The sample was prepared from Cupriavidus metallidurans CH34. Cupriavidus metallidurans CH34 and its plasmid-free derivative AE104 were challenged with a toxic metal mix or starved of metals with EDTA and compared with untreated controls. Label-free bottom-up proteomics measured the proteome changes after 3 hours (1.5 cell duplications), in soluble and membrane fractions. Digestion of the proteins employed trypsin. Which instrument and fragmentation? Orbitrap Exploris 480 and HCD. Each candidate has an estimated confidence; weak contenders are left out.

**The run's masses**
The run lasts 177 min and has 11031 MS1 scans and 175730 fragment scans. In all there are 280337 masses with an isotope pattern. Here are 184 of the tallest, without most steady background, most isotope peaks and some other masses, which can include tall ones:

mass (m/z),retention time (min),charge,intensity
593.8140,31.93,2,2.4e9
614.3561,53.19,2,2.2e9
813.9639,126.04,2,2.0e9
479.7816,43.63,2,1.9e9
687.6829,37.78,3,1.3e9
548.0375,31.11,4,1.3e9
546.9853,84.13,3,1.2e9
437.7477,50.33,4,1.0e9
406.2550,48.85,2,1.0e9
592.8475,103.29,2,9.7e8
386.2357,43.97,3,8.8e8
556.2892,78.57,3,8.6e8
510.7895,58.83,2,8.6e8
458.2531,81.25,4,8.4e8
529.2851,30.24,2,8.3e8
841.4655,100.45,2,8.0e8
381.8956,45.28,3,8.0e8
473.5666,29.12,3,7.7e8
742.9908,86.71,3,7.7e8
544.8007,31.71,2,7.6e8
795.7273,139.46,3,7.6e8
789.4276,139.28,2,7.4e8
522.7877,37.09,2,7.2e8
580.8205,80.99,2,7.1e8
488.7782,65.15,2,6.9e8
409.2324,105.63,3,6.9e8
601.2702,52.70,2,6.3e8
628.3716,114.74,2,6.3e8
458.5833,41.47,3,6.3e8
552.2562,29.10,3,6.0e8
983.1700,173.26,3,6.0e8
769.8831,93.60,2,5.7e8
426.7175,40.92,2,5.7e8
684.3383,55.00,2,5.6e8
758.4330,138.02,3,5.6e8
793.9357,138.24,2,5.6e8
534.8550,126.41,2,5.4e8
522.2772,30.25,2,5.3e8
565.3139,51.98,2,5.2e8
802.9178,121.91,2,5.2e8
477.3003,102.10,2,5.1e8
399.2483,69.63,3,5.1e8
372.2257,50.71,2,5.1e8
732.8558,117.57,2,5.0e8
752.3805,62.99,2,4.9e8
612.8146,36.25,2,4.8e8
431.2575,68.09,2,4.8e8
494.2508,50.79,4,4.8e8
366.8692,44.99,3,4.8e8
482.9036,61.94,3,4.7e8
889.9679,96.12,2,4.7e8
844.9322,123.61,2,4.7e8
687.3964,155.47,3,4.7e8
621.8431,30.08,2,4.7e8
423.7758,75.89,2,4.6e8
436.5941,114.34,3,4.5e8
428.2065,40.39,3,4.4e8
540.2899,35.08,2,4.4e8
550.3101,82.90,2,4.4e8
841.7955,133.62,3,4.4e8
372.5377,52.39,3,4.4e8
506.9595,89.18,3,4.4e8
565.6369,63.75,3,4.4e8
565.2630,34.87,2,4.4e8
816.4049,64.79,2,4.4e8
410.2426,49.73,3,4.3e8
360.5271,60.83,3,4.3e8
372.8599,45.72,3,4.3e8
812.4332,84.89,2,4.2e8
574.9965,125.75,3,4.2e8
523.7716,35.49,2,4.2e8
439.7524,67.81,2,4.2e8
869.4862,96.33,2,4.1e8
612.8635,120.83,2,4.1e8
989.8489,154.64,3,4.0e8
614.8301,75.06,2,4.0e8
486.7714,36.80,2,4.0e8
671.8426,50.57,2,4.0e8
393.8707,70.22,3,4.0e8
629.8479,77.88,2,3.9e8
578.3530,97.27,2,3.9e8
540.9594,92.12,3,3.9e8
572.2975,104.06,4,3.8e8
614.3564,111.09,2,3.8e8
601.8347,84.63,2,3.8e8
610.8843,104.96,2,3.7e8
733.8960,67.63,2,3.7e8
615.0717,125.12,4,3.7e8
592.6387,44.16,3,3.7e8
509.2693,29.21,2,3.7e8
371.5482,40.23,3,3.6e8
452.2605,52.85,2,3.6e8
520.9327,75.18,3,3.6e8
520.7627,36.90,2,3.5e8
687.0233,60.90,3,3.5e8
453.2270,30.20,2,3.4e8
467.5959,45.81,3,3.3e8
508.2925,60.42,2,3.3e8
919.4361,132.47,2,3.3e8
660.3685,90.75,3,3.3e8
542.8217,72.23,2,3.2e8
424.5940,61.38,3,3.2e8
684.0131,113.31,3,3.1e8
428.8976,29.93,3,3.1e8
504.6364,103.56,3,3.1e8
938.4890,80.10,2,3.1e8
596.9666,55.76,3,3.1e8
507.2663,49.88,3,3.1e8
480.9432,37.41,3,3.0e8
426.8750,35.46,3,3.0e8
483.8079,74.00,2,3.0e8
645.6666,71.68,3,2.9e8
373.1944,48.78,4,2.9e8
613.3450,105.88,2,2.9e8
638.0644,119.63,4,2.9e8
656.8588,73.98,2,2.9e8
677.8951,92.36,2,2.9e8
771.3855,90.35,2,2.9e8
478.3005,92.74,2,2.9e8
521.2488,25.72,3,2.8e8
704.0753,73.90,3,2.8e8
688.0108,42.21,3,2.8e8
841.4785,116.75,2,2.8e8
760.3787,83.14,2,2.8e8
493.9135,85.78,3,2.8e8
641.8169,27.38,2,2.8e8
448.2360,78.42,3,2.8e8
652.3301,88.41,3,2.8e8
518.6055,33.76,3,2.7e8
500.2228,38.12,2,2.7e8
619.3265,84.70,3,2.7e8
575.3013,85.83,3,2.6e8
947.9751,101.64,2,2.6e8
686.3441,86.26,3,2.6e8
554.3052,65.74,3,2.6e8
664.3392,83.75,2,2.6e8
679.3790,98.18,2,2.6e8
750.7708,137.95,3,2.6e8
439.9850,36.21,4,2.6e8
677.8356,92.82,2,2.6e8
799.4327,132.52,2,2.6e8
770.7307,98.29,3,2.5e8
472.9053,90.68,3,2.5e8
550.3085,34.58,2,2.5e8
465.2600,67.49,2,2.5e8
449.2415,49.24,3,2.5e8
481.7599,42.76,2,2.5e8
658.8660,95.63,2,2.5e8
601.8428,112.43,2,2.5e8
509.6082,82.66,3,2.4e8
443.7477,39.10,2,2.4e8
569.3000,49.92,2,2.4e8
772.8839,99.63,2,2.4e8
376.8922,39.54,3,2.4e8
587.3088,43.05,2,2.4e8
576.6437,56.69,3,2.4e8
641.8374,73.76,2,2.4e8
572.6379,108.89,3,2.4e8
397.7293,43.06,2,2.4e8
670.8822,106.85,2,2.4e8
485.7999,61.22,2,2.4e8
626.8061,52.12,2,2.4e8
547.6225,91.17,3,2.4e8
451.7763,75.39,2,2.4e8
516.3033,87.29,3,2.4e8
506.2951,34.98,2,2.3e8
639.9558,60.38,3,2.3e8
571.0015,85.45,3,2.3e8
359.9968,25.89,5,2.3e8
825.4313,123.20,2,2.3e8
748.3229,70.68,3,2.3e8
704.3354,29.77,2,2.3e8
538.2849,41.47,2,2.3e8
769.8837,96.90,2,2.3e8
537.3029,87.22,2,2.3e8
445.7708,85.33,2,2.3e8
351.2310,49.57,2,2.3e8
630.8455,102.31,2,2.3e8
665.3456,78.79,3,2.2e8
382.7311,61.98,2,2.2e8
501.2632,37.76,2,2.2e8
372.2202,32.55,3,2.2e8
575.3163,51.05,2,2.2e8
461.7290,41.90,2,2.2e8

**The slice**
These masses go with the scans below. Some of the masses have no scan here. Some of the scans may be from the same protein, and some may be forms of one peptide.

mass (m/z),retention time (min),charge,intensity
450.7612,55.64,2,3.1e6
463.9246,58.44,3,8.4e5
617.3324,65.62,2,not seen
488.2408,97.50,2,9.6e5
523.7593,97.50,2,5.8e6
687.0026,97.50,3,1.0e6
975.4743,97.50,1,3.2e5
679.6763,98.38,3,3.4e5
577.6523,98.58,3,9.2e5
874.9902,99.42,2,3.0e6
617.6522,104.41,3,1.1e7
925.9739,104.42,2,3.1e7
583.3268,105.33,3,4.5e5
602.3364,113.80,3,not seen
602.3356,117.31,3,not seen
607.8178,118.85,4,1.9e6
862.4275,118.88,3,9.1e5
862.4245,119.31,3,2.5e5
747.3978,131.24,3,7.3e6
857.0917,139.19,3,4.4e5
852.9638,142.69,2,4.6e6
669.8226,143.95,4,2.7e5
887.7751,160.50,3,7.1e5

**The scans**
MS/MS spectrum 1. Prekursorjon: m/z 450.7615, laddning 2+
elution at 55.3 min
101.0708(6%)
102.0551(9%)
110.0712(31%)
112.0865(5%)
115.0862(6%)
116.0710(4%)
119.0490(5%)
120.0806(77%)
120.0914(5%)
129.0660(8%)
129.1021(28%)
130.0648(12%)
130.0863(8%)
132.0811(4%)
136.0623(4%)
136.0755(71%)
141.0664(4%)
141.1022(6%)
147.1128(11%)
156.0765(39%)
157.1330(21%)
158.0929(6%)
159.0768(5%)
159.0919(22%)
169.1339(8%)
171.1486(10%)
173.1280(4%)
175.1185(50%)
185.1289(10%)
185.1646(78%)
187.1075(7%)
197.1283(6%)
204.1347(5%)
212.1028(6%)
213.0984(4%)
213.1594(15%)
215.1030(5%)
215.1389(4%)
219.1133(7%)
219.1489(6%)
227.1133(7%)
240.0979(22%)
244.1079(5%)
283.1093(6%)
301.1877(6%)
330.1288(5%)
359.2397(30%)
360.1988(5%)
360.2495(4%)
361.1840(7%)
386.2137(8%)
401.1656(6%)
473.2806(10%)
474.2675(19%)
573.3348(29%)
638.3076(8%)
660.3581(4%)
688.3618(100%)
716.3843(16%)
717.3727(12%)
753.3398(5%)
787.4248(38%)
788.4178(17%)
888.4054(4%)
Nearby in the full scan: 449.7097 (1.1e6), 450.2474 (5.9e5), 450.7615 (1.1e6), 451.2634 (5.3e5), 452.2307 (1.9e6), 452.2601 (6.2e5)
Peptide matches:
* IVDVDALR - confident
Protein: DNA gyrase subunit B (gyrB, Q1LSI7)
Ions assigned: y6 688.36 | a2 185.16 | y1 175.12 | y7 787.42 | y3 359.24 | y5 573.33 | y4 474.27 | b2 213.16 | y1-NH3 158.09 | internal-DVDA 401.17 | internal-DVD 330.13 | immonium R-NH3 112.09

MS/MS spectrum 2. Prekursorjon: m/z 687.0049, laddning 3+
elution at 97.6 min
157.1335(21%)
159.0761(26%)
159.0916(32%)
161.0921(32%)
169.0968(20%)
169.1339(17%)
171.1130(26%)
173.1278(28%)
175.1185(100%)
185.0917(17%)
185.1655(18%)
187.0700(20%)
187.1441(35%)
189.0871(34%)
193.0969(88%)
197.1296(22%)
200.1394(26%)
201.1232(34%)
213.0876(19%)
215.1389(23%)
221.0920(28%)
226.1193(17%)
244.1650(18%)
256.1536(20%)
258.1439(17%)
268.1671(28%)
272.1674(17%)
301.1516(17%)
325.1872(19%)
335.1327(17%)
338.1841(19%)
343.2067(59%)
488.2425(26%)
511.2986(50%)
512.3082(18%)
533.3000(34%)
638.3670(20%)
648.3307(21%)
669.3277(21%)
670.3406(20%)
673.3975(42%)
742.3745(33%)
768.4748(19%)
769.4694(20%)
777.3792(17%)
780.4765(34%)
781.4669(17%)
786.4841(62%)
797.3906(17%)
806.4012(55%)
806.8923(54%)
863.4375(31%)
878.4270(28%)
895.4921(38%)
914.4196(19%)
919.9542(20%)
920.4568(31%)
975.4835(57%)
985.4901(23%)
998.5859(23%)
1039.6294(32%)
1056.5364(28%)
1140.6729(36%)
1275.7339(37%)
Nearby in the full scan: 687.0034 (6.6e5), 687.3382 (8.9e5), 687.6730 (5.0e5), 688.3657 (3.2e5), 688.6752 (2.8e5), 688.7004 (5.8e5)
Peptide matches:
* GYNIETLTVAPTEDASLSR plus a sodium ion in place of a proton (+21.982 Da), site not determined - probable
Protein: Acetolactate synthase small subunit (ilvH, Q1LPX8)
Ions assigned: y1 175.12 | a2 193.10 | y9 975.48 | y15^2 806.40 | y5 533.30 | y17^2 M+1 920.46 | internal-VAP 268.17 | b2 221.09 | y8 878.43 | y9^2 488.24 | y6 648.33 | y17^2 919.95 | b8 914.42 | y7 777.38 | b3 335.13 | y15-H2O^2 797.39

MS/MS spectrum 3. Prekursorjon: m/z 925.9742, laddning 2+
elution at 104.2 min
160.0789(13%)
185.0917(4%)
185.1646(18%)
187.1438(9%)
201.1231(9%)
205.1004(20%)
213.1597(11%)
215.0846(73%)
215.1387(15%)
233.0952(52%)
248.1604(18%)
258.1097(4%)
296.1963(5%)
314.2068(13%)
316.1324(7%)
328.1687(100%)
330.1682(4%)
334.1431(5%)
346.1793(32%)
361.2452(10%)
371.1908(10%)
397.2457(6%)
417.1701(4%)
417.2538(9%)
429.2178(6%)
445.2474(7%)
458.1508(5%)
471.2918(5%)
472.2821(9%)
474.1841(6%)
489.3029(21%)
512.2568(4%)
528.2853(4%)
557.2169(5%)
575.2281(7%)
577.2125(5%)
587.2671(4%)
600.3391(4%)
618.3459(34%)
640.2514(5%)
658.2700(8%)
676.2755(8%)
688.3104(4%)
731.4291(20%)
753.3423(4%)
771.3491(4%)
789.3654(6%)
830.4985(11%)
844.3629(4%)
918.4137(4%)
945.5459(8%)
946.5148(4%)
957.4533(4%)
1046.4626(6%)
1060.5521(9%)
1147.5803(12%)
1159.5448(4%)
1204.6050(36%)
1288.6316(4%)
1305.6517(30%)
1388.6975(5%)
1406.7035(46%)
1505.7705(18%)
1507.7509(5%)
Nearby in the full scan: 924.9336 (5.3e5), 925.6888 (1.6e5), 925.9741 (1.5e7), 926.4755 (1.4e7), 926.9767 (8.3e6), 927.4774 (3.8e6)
Peptide matches:
* MTIVTTGSDDVIEQITK - confident
Protein: Acetolactate synthase small subunit (ilvH, Q1LPX8)
Ions assigned: b3-H2O 328.17 | b2-H2O 215.08 | b2 233.10 | y13 1406.70 | y11 1204.61 | y5 618.35 | b3 346.18 | y12 1305.65 | y4 489.30 | y6 731.43 | a2 205.10 | internal-IV-CO 185.16 | y14 1505.77 | y2 248.16 | internal-TI 215.14 | internal-TIV 314.21 | y10 1147.58 | y7 830.50 | internal-IV 213.16 | y3 361.25 | internal-IEQ 371.19 | y9 1060.55 | internal-TI-CO 187.14 | internal-VT 201.12 | a4 417.25 | b4 445.25 | internal-TIV-H2O 296.20 | y13-H2O 1388.70 | y4-H2O 471.29 | internal-EQ 258.11 | y5-H2O 600.34 | y12-NH3 1288.63 | b5-H2O 528.29

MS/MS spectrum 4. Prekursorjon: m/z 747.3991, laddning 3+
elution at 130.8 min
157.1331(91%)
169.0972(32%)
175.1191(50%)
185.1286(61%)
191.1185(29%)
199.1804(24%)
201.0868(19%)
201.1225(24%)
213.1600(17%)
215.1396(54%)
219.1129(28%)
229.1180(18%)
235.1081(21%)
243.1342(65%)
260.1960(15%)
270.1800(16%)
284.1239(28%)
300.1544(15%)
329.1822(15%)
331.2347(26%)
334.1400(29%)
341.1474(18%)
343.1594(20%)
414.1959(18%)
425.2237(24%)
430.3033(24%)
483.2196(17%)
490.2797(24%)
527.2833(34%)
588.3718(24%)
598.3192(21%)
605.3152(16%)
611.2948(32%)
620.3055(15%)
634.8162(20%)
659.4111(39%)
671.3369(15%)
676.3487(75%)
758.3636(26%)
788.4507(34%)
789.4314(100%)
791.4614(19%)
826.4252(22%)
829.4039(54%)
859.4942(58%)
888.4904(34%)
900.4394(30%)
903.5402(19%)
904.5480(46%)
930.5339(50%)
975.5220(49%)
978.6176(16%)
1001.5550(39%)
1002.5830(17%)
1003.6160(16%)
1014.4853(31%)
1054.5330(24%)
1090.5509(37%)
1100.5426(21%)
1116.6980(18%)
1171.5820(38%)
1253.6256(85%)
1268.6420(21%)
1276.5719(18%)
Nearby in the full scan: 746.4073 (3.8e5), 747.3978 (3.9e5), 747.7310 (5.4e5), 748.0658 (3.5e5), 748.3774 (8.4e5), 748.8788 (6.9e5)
Peptide matches:
* AIADGVALDLDNAAAAEASAVALK - confident
Protein: DNA gyrase subunit B (gyrB, Q1LSI7)
Ions assigned: a2 157.13 | b2 185.13 | y9 859.49 | y10 930.53 | y7 659.41 | y11 1001.56 | b6 527.28 | y8 788.45 | y3 331.23 | y6 588.37 | b11 1054.53 | y4 430.30 | b9 826.43 | b7 598.32 | internal-LDN 343.16 | internal-LDNA 414.20 | y2 260.20 | internal-IAD 300.15 | internal-ASAV 329.18
Looks chimeric with: LEYDSVLADMLAR/2 at m/z 748.38, with y1 175.12 | b2 243.13 | y4 490.28 | y6 676.35 | y7 789.43 | y10 1090.55 | y11 1253.63

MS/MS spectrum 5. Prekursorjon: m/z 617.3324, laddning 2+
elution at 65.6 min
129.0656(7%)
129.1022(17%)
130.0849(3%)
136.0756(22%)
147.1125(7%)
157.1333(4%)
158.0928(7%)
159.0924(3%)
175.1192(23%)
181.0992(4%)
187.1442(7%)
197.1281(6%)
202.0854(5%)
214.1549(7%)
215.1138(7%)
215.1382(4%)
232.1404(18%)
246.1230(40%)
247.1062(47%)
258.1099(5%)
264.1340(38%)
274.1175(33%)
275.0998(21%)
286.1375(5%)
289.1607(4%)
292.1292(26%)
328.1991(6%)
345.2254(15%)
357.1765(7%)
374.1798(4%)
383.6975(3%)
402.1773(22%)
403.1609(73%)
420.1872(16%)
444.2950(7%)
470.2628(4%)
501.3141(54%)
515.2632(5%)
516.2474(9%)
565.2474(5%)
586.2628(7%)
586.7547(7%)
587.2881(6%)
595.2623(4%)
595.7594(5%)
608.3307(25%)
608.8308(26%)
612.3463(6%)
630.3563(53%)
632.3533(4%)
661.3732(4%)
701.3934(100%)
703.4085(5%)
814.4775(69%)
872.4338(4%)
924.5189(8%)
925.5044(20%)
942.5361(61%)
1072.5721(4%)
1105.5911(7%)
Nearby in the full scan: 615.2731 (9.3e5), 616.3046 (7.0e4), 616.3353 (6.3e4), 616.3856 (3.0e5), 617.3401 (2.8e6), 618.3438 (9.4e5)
Peptide matches:
* QYQLAEGVIGR - confident
Protein: DNA gyrase subunit B (gyrB, Q1LSI7)
Ions assigned: y7 701.39 | b3-NH3 403.16 | y8 814.48 | y9 942.54 | y5 501.31 | y6 630.36 | a2 264.13 | b2-H2O 274.12 | b2 292.13 | precursor-H2O^2 M+1 608.83 | precursor-H2O^2 608.33 | y1 175.12 | b3-H2O 402.18 | immonium Y 136.08 | b2-NH3 275.10 | y9-NH3 925.50 | y2 232.14 | b3 420.19 | y3 345.23 | b4-NH3 516.25 | y9-H2O 924.52 | y10 1105.59 | y1-NH3 158.09 | y2-NH3 215.11 | internal-AEGV 357.18 | y4 444.30 | y6-H2O 612.35 | y3-NH3 328.20 | b5-NH3 587.29 | b4-H2O 515.26 | internal-AEG 258.11 | internal-EGV 286.14

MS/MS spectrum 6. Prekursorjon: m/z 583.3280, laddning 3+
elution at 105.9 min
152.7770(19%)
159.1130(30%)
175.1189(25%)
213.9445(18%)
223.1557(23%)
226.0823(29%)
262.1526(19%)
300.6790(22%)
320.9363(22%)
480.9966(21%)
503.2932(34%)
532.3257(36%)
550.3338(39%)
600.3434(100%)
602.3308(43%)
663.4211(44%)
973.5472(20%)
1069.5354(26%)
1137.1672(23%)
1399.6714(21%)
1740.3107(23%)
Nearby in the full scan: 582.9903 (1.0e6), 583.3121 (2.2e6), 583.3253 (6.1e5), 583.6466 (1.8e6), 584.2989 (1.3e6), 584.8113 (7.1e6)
Peptide matches:
* HIISVLLENEPGALSR - probable
Protein: Acetolactate synthase small subunit (ilvH, Q1LPX8)
Ions assigned: y6 600.34 | b6 663.42 | b5 550.33 | b5-H2O 532.33 | y5 503.29 | y1 175.12 | a2 223.16 | y6^2 300.68 | y2 262.15

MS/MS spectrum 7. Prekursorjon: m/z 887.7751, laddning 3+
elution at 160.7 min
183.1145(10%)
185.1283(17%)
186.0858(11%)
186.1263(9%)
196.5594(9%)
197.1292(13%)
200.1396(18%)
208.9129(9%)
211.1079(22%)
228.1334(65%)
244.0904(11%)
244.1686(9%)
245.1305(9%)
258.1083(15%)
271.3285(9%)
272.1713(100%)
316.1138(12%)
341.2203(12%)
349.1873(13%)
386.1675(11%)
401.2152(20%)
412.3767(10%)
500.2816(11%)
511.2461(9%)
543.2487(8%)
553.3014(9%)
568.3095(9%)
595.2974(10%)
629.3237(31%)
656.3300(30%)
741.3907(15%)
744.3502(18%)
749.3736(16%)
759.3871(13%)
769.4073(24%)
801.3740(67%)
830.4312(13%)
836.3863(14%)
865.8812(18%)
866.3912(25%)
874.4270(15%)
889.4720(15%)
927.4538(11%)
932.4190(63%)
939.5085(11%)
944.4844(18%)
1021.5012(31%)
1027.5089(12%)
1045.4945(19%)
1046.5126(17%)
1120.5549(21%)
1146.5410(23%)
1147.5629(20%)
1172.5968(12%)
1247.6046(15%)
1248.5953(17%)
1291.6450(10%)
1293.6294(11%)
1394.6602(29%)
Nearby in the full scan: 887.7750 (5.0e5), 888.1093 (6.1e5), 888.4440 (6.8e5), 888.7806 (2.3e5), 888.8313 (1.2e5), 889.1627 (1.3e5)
Peptide matches:
* VQIEDAIAADQIFTTLMGDEVEPR - confident
Protein: DNA gyrase subunit B (gyrB, Q1LSI7)
Ions assigned: y2 272.17 | y7 801.37 | b2 228.13 | y8 932.42 | y5 629.32 | b6 656.33 | y12 1394.66 | b7 769.41 | y10 1146.54 | b2-NH3 211.11 | y3 401.22 | y9 1045.49 | y6 744.35 | a2 200.14 | internal-AI 185.13 | y11 1247.60 | internal-AAD 258.11 | internal-EDA 316.11 | b3 341.22 | y4 500.28 | internal-DQ 244.09 | internal-AADQ 386.17 | internal-LM 245.13

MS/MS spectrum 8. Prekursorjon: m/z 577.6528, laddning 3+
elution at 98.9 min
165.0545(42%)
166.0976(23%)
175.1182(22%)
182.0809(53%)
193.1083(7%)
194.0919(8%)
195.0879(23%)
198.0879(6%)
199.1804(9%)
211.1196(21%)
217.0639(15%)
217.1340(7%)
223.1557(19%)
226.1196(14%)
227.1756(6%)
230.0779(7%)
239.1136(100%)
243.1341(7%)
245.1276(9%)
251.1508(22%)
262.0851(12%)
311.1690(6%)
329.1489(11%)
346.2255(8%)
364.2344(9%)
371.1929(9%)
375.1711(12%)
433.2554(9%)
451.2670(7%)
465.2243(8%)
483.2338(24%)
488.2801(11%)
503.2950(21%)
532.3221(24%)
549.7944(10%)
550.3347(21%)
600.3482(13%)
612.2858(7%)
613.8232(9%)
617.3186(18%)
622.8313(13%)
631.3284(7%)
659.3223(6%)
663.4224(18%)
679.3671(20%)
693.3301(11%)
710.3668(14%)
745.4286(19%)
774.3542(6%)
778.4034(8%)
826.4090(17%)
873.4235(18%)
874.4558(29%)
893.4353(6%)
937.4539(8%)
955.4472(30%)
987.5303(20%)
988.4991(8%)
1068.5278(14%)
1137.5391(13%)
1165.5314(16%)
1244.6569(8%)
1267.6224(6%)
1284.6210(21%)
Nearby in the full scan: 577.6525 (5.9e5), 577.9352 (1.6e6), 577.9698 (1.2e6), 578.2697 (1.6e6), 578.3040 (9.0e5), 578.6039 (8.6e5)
Relative to scan 6, this peptide measures about 17.03 Da lighter. Recurring here: scan 6's b5, b6, y1, y5 and y6.
Peptide matches:
* HIISVLLEN(-17.03)EPGALSR - likely
Protein: Acetolactate synthase small subunit (ilvH, Q1LPX8), if the peptide is right
Ions assigned: y9 955.45 | b5-H2O 532.32 | y1 175.12 | b2 251.15 | y5 503.30 | b5 550.33 | a2 223.16 | b6 663.42 | y8 826.41 | internal-PGA 226.12 | y10 1068.53 | y6 600.35 | b3 364.23 | b4-H2O 433.26 | y2-NH3 245.13 | b3-H2O 346.23 | b4 451.27 | b4-H2O^2 217.13

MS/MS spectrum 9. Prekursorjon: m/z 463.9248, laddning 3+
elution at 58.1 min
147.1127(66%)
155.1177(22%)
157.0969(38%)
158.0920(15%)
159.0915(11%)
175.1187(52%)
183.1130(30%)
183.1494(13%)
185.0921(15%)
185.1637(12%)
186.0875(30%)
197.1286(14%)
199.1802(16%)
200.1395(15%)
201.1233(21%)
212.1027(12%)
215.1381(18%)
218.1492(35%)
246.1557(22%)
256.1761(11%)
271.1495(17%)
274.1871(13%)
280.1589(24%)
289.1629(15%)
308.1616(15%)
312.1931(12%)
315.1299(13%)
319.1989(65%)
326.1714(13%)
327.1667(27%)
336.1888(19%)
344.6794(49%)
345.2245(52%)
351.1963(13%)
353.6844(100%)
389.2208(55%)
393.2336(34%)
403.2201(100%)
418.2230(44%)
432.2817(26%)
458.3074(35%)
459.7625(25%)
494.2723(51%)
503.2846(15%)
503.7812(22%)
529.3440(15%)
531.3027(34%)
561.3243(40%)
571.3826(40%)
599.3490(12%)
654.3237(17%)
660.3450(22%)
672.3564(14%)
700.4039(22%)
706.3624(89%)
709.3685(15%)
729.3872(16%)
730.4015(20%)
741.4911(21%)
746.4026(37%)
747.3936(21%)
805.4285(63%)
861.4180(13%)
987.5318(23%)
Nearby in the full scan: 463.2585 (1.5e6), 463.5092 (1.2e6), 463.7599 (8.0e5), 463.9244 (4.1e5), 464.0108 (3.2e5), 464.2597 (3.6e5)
Peptide matches:
* RNFIESNALVAR - confident
Protein: DNA gyrase subunit B (gyrB, Q1LSI7)
Ions assigned: y1 175.12 | y3 345.22 | b3 418.22 | y4 458.31 | b4 531.30 | y2 246.16 | b5 660.35 | b2 271.15 | y5 529.34 | y1-NH3 158.09 | b7 861.42
Looks chimeric with: VRHPSEVLSVGQEITAK/4 at m/z 463.26, with y1 147.11 | y2 218.15 | b2 256.18 | y3 319.20 | b3 393.23 | y4 432.28 | y5 561.32 | b6 706.36 | y7 746.40 | b7 805.43

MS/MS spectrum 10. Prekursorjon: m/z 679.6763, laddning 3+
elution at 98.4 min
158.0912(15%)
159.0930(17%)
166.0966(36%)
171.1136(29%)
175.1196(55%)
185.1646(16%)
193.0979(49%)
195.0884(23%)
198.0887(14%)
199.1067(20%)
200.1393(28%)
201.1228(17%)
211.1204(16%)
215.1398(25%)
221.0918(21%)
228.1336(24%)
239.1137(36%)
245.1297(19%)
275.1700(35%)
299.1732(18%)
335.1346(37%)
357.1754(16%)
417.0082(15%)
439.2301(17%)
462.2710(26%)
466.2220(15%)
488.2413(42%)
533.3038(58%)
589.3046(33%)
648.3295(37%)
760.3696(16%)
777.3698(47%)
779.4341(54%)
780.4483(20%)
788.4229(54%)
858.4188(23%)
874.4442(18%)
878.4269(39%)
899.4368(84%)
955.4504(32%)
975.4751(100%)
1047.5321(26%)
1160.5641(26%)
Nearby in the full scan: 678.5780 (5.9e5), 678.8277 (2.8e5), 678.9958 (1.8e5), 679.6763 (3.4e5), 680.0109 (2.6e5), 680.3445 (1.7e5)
Relative to scan 2, this peptide measures about 21.99 Da lighter. The peaks in common include that scan's b3, y1, y5, y6, y7, y8, y9 and y9^2.
Peptide matches:
* GYNIETLTVAPTEDASLSR - confident
Protein: Acetolactate synthase small subunit (ilvH, Q1LPX8)
Ions assigned: y9 975.48 | y5 533.30 | y1 175.12 | a2 193.10 | y7 777.37 | y9^2 488.24 | y8 878.43 | y6 648.33 | b3 335.13 | internal-VA 171.11 | internal-NI-CO 200.14 | y4 462.27 | internal-TL 215.14 | internal-NI 228.13 | b2 221.09 | internal-PT 199.11 | internal-TV 201.12 | internal-NIE 357.18 | y1-NH3 158.09

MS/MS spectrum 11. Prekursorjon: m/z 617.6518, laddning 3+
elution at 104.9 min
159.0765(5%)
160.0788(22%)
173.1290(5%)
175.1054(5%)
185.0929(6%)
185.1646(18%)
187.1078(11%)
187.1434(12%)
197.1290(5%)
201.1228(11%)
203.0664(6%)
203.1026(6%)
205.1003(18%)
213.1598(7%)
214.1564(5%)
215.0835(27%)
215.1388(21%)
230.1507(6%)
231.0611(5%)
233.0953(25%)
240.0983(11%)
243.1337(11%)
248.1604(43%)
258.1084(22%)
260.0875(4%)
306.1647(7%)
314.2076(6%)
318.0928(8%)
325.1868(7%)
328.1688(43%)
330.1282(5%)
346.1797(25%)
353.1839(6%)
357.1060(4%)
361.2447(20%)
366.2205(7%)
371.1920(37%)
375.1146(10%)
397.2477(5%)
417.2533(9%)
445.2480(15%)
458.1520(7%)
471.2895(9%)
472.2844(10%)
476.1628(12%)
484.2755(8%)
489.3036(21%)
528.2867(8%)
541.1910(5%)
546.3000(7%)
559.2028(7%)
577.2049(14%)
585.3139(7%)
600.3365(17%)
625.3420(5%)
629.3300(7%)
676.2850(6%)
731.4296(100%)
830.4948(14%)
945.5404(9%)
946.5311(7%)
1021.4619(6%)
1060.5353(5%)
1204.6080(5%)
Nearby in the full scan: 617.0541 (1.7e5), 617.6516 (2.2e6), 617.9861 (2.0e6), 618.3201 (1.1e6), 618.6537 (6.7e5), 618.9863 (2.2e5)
The same neutral mass as scan 3, at another charge. The peaks in common include that scan's b3, b4, y2, y3, y4, y6, y7 and y11.
Peptide matches:
* MTIVTTGSDDVIEQITK - confident
Protein: Acetolactate synthase small subunit (ilvH, Q1LPX8)
Ions assigned: y6 731.43 | y2 248.16 | b3-H2O 328.17 | internal-IEQ 371.19 | b2-H2O 215.08 | b3 346.18 | b2 233.10 | internal-EQ 258.11 | internal-TI 215.14 | y4 489.30 | y3 361.24 | a2 205.10 | internal-IV-CO 185.16 | y5-H2O 600.34 | b4 445.25 | y7 830.49 | internal-TI-CO 187.14 | internal-VT 201.12 | internal-IE 243.13 | internal-EQ-H2O 240.10 | internal-GSDD 375.11 | y4-H2O 471.29 | a4 417.25 | internal-SDD 318.09 | b5-H2O 528.29 | internal-IEQI 484.28 | b6-H2O 629.33 | internal-IV 213.16 | y6^2 366.22 | b5 546.30 | y2-H2O 230.15 | internal-IEQ-H2O 353.18 | internal-TT 203.10 | internal-TIV 314.21 | internal-TT-H2O 185.09 | internal-SD 203.07 | internal-TI-H2O 197.13 | internal-VT-CO 173.13 | internal-DDV 330.13 | internal-TG 159.08 | internal-DD 231.06 | y11 1204.61 | internal-GSD 260.09

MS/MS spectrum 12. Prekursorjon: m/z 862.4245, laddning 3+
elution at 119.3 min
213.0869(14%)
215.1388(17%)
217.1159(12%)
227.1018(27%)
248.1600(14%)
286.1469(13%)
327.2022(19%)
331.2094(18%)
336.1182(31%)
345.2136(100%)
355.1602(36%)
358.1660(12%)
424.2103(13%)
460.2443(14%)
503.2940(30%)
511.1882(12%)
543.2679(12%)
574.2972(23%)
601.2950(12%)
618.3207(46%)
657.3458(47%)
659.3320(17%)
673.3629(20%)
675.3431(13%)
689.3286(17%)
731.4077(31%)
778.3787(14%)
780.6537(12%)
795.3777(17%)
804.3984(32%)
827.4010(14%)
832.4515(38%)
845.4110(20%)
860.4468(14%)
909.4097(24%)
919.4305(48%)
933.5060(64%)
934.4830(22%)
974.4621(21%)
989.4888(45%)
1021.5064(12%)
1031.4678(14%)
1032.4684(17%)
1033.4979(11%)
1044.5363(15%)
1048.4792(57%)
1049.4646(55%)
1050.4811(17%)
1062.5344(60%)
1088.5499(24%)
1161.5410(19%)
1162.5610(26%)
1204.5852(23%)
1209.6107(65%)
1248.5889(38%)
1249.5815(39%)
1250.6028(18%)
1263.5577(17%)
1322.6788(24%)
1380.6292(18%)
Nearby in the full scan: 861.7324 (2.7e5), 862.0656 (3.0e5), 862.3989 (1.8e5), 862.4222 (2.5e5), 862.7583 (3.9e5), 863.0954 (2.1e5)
Peptide matches:
* YKGLGEM(+15.99)NPEQLFETTLDVTQR - probable
Protein: DNA gyrase subunit B (gyrB, Q1LSI7)
Ions assigned: y10 1209.61 | y8 933.51 | y9 1062.53 | b16-NH3^2 919.43 | y5 618.32 | y7 832.45 | internal-PEQ 355.16 | y6 731.41 | y4 503.29 | y11 1322.68 | b8 909.41 | b8-CH4SO 845.41 | b11 1263.56 | b7 795.38 | y9-H2O 1044.54 | y2-NH3 286.15 | y5-NH3 601.30
Looks chimeric with: VGM(+15.99)NVRWDGATMSLEDMVNEGVR/3 at m/z 861.40, with y3 331.21 | y5 574.30 | y6 673.36 | y7 804.40 | b9 1031.47 | y9 1048.48 | y11 1248.59

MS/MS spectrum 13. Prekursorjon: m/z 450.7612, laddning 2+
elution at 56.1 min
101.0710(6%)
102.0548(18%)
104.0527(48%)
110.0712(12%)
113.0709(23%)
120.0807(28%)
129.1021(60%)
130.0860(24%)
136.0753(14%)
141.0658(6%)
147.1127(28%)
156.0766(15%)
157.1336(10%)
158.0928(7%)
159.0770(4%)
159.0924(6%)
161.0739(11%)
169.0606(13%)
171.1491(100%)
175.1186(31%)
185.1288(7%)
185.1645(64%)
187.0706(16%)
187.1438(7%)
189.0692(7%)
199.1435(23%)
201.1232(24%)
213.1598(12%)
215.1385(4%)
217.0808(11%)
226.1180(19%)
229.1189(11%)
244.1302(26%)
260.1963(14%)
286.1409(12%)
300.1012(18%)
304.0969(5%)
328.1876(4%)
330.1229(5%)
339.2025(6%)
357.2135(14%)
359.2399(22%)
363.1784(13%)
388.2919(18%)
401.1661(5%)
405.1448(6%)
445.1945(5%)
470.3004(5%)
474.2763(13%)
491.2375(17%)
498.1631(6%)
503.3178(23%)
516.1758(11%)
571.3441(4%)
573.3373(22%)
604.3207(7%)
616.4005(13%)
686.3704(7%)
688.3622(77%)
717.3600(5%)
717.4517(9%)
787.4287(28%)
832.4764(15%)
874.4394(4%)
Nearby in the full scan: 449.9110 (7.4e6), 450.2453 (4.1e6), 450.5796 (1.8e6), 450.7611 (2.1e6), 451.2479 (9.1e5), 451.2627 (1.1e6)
The same precursor as scan 1. Shared peaks include that scan's b2, y1, y3, y5, y6 and y7.
Peptide matches:
* IVDVDALR - confident
Protein: DNA gyrase subunit B (gyrB, Q1LSI7)
Ions assigned: y6 688.36 | a2 185.16 | y1 175.12 | y7 787.43 | y5 573.34 | y3 359.24 | internal-VDA 286.14 | b2 213.16 | y1-NH3 158.09 | internal-DVDA 401.17 | b3 328.19
Looks chimeric with: VVEGMDTIDKIK/3 at m/z 449.91, with y1 147.11 | b2 199.14 | y2 260.20 | y3 388.29 | y4 503.32 | y5 616.40 | y6 717.45 | y7 832.48

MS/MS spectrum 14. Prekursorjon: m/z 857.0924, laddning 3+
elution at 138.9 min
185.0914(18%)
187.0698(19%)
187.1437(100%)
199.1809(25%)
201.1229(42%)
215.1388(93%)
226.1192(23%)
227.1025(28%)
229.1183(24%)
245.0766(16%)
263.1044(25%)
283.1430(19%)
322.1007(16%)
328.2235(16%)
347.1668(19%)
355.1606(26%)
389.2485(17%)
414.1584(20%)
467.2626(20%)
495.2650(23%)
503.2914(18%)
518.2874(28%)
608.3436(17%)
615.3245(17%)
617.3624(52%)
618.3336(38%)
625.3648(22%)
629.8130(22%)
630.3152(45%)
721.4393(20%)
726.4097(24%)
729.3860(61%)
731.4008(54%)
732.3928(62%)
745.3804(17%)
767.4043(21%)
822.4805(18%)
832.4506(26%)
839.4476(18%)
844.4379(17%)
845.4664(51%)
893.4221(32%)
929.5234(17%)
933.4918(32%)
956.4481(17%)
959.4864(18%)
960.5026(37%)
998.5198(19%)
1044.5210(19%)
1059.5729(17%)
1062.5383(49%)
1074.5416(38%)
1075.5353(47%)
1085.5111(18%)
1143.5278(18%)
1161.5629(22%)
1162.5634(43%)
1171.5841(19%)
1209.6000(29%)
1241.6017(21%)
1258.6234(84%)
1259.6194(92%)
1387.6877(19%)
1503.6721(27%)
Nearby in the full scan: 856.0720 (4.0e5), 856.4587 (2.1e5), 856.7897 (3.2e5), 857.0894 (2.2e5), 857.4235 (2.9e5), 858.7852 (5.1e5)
Compared with scan 12, this peptide measures about 16.00 Da lighter. Recurring here: scan 12's y4, y6, y7, y8, y9 and y10. Shifted by that mass: that scan's b8 to 893.42.
Peptide matches:
* YKGLGEMNPEQLFETTLDVTQR - probable
Protein: DNA gyrase subunit B (gyrB, Q1LSI7)
Ions assigned: y6 731.40 | y9 1062.54 | b6-H2O 630.32 | b8 893.42 | y8 933.49 | y10 1209.60 | y7 832.45 | y9-H2O 1044.52 | y4 503.29
Looks chimeric with: TLIAGGNVLLLDEPSNDLDVETLR/3 at m/z 856.46, with b2 215.14 | b3 328.22 | y3 389.25 | y4 518.29 | y5 617.36 | b8 726.41 | y7 845.47 | y9 1074.54 | y10 1161.56 | y11 1258.62

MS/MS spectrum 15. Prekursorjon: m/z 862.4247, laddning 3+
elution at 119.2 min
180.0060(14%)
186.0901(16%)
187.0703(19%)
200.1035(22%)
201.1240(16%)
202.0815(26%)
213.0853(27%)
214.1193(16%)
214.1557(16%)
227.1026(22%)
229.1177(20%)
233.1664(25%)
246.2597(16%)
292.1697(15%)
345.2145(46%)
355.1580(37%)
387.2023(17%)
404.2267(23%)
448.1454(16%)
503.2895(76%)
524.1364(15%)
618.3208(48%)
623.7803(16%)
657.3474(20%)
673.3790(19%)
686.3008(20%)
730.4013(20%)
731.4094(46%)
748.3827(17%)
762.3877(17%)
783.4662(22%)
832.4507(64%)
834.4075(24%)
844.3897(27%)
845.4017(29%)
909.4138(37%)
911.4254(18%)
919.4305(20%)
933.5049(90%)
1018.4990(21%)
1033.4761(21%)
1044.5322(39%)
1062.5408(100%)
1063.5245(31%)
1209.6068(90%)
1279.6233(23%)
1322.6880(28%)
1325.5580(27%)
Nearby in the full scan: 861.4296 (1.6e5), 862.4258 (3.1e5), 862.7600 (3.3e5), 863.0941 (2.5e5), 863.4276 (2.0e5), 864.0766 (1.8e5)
The same precursor as scan 12 and at about the same time. Recurring here: scan 12's y4, y5, y6, y7, y8, y9, y10 and y11.
Peptide matches:
* YKGLGEM(+15.99)NPEQLFETTLDVTQR - confident
Protein: DNA gyrase subunit B (gyrB, Q1LSI7)
Ions assigned: y9 1062.54 | y8 933.50 | y10 1209.61 | y4 503.29 | y7 832.45 | y5 618.32 | y6 731.41 | y9-H2O 1044.53 | b8 909.41 | y11 1322.69 | y3 404.23 | internal-PE 227.10 | b18-NH3^2 1033.48 | internal-LD 229.12 | b16-NH3^2 919.43 | internal-GE 187.07 | y3-NH3 387.20 | b11-NH3^2 623.78 | internal-VT 201.12 | b2 292.17

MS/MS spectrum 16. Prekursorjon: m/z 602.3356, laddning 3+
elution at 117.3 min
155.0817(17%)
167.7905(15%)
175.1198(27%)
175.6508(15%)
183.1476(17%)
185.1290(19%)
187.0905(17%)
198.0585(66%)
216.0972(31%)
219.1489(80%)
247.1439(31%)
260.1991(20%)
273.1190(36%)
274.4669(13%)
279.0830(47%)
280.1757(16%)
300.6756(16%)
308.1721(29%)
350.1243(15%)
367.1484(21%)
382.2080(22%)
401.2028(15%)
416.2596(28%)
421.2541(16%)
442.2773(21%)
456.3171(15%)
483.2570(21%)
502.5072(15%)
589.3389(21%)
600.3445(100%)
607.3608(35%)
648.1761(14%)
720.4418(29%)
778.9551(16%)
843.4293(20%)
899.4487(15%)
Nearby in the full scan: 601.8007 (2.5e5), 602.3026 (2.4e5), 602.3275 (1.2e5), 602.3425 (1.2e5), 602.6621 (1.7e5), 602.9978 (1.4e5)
Peptide matches:
* (+57.02)-HIISVLLENEPGALSR - unlikely
* H(+57.02)IISVLLENEPGALSR - unlikely
Protein: Acetolactate synthase small subunit (ilvH, Q1LPX8), if the peptide is right
Ions assigned (first sequence): y6 600.34 | b5 607.36 | b2 308.17 | b6 720.44 | y1 175.12 | b5-H2O 589.34 | y8 843.43 | a2 280.18 | b3 421.25 | y6^2 300.68

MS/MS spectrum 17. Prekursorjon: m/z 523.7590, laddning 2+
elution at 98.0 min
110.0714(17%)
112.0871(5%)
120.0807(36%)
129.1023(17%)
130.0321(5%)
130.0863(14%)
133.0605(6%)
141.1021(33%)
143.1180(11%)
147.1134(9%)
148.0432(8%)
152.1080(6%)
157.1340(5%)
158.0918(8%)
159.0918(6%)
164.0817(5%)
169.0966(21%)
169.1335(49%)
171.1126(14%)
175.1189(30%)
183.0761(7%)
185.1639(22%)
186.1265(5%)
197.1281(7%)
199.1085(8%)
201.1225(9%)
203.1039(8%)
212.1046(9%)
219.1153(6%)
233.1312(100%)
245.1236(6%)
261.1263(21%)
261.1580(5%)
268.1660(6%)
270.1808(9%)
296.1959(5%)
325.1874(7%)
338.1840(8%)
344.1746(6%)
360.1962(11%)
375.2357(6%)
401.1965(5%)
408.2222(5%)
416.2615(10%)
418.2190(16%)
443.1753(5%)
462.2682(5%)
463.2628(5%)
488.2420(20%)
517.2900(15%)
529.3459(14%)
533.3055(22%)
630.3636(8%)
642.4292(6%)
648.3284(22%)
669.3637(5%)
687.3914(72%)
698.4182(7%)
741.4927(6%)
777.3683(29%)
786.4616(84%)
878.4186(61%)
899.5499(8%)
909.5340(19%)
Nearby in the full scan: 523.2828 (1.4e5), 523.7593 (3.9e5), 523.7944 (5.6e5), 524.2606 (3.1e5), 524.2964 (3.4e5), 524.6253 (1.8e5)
Relative to scan 10, the neutral mass is about 990.50 Da lighter. The peaks in common include that scan's y1, y4, y5, y6, y7, y8 and y9^2.
Peptide matches:
* APTEDASLSR - confident
Protein: Acetolactate synthase small subunit (ilvH, Q1LPX8)
Ions assigned: y8 878.42 | a2 141.10 | y1 175.12 | y7 777.37 | y6 648.33 | y5 533.31 | b2 169.10 | y9^2 488.24 | y1-NH3 158.09 | y2-NH3 245.12 | y3 375.24 | y4 462.27 | immonium R-NH3 112.09 | internal-PTED 443.18

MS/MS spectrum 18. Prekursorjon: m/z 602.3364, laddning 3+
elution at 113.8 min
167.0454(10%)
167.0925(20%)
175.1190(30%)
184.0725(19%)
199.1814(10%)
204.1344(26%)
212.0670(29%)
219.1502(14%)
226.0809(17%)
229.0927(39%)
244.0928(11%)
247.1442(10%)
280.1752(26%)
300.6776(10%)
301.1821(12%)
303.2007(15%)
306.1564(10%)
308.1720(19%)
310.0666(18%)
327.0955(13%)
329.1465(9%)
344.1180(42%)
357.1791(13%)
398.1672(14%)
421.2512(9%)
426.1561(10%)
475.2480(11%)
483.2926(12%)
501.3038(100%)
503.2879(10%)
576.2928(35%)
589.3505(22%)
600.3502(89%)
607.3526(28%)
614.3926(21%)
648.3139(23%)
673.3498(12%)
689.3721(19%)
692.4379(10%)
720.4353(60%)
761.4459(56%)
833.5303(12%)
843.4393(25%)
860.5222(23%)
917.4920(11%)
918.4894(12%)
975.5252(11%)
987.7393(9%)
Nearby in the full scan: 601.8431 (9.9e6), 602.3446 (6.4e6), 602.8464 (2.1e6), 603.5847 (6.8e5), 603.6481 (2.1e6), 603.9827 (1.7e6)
Against scan 6, this peptide measures about 57.03 Da heavier. The peaks in common include that scan's y1, y5, y6 and y6^2. Shifted by that mass: that scan's b5 to 607.35, b6 to 720.44.
Peptide matches:
* (+57.02)-HIISVLLENEPGALSR - possible
* H(+57.02)IISVLLENEPGALSR - unlikely
Protein: Acetolactate synthase small subunit (ilvH, Q1LPX8), if the peptide is right
Ions assigned (first sequence): y6 600.35 | b6 720.44 | y1 175.12 | b5 607.35 | a2 280.18 | y8 843.44 | b5-H2O 589.35 | a1 167.09 | b2 308.17 | internal-NEPG 398.17 | internal-LEN 357.18 | b7 833.53 | y5 503.29 | y6^2 300.68 | b3 421.25

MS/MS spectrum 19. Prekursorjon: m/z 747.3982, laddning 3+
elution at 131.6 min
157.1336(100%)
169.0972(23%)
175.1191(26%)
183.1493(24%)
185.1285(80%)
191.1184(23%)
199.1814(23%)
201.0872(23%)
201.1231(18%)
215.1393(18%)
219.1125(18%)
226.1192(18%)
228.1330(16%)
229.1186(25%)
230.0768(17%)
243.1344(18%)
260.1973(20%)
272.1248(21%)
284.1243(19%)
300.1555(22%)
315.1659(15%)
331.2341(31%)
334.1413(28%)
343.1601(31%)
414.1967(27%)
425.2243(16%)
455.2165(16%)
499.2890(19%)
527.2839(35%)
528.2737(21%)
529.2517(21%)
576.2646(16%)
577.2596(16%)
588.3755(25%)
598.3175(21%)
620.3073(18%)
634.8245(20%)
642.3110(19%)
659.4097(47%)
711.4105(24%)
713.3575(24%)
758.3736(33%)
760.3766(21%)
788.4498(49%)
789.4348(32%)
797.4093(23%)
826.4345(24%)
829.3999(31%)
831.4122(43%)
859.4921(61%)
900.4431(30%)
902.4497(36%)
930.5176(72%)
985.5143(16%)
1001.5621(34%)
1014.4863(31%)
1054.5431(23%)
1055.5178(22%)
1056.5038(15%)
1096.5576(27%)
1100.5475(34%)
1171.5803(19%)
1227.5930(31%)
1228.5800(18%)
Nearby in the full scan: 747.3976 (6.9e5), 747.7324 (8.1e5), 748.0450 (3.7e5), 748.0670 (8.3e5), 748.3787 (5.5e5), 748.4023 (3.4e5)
The same precursor as scan 4. Shared peaks include scan 4's y2, y3, y6, y7, y8, y9, y10 and y11.
Peptide matches:
* AIADGVALDLDNAAAAEASAVALK - confident
Protein: DNA gyrase subunit B (gyrB, Q1LSI7)
Ions assigned: a2 157.13 | b2 185.13 | y10 930.52 | y9 859.49 | y8 788.45 | y7 659.41 | b6 527.28 | y11 1001.56 | y3 331.23 | internal-LDN 343.16 | internal-LDNA 414.20 | y6 588.38 | b8 711.41 | b9 826.43 | b11 1054.54 | internal-IAD 300.16 | b7 598.32 | internal-DGV 272.12 | y2 260.20 | a6 499.29 | internal-GVA 228.13
Looks chimeric with: KDVPLDEIEGMLAANNQWAK/3 at m/z 748.04, with y6 760.38 | b7 797.41 | y7 831.41 | y8 902.45 | b10 1096.56 | b11 1227.59

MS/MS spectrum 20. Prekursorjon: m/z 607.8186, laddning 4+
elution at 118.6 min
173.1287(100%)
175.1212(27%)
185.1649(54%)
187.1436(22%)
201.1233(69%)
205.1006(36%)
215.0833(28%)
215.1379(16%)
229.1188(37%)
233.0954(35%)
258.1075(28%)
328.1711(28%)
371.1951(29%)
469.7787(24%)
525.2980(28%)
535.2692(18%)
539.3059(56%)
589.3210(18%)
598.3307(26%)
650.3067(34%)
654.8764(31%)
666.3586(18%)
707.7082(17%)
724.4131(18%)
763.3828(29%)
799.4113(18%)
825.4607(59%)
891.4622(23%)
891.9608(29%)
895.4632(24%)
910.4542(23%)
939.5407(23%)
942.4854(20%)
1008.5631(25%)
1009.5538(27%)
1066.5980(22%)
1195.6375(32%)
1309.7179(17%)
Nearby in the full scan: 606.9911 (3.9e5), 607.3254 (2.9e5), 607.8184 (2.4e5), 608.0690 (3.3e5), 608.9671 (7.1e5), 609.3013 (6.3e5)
Compared with scan 3, the neutral mass is about 577.31 Da heavier. The peaks in common include scan 3's b2. Moved by the same mass: scan 3's y2 to 825.46 (y6 here), y4 to 1066.60 (y8 here), y5 to 1195.64 (y9 here).
Peptide matches:
* MTIVTTGSDDVIEQITK(+57.02)HLNR - likely
Protein: Acetolactate synthase small subunit (ilvH, Q1LPX8), if the peptide is right
Ions assigned: internal-VT-CO 173.13 | internal-VT 201.12 | y6 825.46 | y4 539.31 | a2 205.10 | b2 233.10 | y9 1195.64 | y10^2 654.88 | internal-IEQ 371.20 | y15^2 M+1 891.96 | b2-H2O 215.08 | b3-H2O 328.17 | internal-EQ 258.11 | y8-NH3^2 525.30 | y1 175.12 | y9^2 598.33 | y7^2 469.78 | y15^2 891.46 | y8 1066.60 | internal-TI-CO 187.14 | y5 724.41 | y9-H2O^2 589.32 | internal-TI 215.14

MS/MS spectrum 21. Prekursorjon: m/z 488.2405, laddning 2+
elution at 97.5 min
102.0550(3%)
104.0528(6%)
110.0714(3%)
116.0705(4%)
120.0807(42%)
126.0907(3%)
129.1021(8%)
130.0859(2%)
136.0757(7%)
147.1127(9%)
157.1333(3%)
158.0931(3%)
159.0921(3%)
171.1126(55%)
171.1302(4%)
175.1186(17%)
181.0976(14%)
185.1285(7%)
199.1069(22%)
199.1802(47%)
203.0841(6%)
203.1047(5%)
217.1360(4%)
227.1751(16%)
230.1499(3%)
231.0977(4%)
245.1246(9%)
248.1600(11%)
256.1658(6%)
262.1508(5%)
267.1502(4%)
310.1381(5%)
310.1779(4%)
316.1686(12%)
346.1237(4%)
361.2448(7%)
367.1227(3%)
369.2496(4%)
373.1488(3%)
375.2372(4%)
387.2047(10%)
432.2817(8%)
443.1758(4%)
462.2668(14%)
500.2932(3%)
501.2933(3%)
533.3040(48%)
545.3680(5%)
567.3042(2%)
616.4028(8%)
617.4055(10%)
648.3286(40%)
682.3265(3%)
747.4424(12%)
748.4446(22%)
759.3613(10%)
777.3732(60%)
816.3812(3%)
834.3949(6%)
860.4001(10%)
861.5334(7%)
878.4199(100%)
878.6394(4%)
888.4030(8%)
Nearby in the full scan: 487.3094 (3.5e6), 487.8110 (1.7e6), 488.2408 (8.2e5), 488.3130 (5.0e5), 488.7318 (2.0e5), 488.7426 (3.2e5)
Relative to scan 17, the neutral mass is about 71.04 Da lighter. The two peak together, so the shorter may have broken off the longer in the ion source. The peaks in common include that scan's y1, y3, y4, y5, y6, y7 and y8.
Peptide matches:
* PTEDASLSR - confident
Protein: Acetolactate synthase small subunit (ilvH, Q1LPX8)
Ions assigned: y8 878.42 | y7 777.37 | a2 171.11 | y5 533.30 | y6 648.33 | b2 199.11 | y1 175.12 | b2-H2O 181.10 | y4 462.27 | y7-H2O 759.36 | y2-NH3 245.12 | y2 262.15 | b3-H2O 310.14 | y3 375.24 | internal-TE 231.10 | internal-TED 346.12 | b4 443.18 | immonium E 102.06 | y1-NH3 158.09

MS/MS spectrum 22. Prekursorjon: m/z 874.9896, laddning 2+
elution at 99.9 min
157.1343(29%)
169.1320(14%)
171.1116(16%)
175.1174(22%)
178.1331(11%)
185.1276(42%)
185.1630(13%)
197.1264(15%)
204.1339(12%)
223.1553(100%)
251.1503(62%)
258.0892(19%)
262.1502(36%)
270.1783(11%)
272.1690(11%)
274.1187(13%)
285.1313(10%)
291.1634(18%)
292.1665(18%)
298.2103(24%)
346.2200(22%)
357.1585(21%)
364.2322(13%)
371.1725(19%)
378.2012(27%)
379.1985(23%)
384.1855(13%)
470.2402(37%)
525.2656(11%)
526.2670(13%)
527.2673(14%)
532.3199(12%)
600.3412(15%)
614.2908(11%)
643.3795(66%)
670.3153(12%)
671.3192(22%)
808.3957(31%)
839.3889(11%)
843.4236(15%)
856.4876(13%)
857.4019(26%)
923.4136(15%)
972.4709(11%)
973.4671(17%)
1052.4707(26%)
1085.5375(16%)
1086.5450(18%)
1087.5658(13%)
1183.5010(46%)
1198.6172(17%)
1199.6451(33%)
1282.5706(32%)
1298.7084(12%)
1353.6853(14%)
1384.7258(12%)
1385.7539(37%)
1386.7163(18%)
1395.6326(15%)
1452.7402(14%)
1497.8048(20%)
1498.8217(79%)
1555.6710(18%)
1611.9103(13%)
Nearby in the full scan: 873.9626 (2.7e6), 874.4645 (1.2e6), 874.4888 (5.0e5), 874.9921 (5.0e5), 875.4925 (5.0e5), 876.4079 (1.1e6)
Peptide matches:
* HIISVLLENEPGALSR at M+1 - confident
Protein: Acetolactate synthase small subunit (ilvH, Q1LPX8)
Ions assigned: a2 223.16 | b2 251.15 | y2 262.15 | b3-H2O 346.22 | y1 175.12 | y14 1497.80 | y10 M+1 1086.55 | y9 M+1 973.47 | y11 1198.62 | y10 1085.54 | y6 600.34 | y8 843.42 | b3 364.23 | y13 1384.73 | b5-H2O 532.32 | y9 972.47

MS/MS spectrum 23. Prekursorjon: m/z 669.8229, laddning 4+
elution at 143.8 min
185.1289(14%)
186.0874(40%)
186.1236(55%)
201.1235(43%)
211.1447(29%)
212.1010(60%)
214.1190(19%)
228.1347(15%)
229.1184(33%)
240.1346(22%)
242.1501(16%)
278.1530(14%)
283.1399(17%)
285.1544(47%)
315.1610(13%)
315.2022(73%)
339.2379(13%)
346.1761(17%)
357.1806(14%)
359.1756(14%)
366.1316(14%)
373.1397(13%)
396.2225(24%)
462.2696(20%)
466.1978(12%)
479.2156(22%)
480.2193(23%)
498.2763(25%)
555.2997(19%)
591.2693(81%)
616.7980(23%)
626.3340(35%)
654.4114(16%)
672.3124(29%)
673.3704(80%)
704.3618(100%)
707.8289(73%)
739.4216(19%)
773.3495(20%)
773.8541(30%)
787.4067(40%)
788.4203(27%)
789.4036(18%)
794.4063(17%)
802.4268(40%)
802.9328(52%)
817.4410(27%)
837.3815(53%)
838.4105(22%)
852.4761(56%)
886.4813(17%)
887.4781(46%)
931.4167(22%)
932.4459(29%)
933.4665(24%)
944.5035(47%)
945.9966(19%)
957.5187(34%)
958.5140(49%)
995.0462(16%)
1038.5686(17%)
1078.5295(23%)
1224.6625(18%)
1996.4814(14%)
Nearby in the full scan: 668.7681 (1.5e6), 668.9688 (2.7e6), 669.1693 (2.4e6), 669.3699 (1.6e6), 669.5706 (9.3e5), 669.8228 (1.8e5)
Peptide matches:
* MREQTVADFHQAMQWLLSEAER - probable
Protein: DNA gyrase subunit B (gyrB, Q1LSI7)
Ions assigned: y6 704.36 | y5 591.27 | b12^2 707.83 | b14^2 837.38 | b13^2 M+1 773.85 | b11^2 672.31 | y7 817.44 | b8 931.42 | b13^2 773.35

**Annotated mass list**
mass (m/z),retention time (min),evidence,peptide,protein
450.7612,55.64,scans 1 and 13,IVDVDALR,gyrB
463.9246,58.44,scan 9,RNFIESNALVAR,gyrB
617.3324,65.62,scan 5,QYQLAEGVIGR,gyrB
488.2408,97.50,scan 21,PTEDASLSR,ilvH
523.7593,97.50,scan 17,APTEDASLSR,ilvH
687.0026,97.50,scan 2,"GYNIETLTVAPTEDASLSR plus a sodium ion in place of a proton (+21.982 Da), site not determined",ilvH
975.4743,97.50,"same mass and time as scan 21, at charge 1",PTEDASLSR,ilvH
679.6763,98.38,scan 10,GYNIETLTVAPTEDASLSR,ilvH
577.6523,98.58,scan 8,HIISVLLEN(-17.03)EPGALSR (uncertain),"ilvH, if the peptide is right"
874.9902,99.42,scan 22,HIISVLLENEPGALSR at M+1,ilvH
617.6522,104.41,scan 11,MTIVTTGSDDVIEQITK,ilvH
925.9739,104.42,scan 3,MTIVTTGSDDVIEQITK,ilvH
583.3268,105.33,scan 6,HIISVLLENEPGALSR,ilvH
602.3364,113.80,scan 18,(+57.02)-HIISVLLENEPGALSR (uncertain),"ilvH, if the peptide is right"
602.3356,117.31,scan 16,(+57.02)-HIISVLLENEPGALSR (only a guess),"ilvH, if the peptide is right"
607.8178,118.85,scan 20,MTIVTTGSDDVIEQITK(+57.02)HLNR (uncertain),"ilvH, if the peptide is right"
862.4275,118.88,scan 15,YKGLGEM(+15.99)NPEQLFETTLDVTQR,gyrB
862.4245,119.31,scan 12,YKGLGEM(+15.99)NPEQLFETTLDVTQR,gyrB
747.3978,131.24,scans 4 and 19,AIADGVALDLDNAAAAEASAVALK,gyrB
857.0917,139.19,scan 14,YKGLGEMNPEQLFETTLDVTQR,gyrB
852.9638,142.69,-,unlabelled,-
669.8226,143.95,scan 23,MREQTVADFHQAMQWLLSEAER,gyrB
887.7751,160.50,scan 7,VQIEDAIAADQIFTTLMGDEVEPR,gyrB

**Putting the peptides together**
- Scans 1, 4, 5, 7, 9, 12, 13, 14, 15, 19 and 23: 7 peptides of DNA gyrase subunit B (gyrB, Q1LSI7). These scans cover residues 613-623, 627-658, 748-769, 776-797 and 802-837 of its 841 residues.
- Scans 2, 3, 6, 10, 11, 17, 21 and 22: 5 peptides of Acetolactate synthase small subunit (ilvH, Q1LPX8). These scans cover residues 3-18 and 27-62 of its 163 residues. Scans 8, 16, 18 and 20 may belong here too.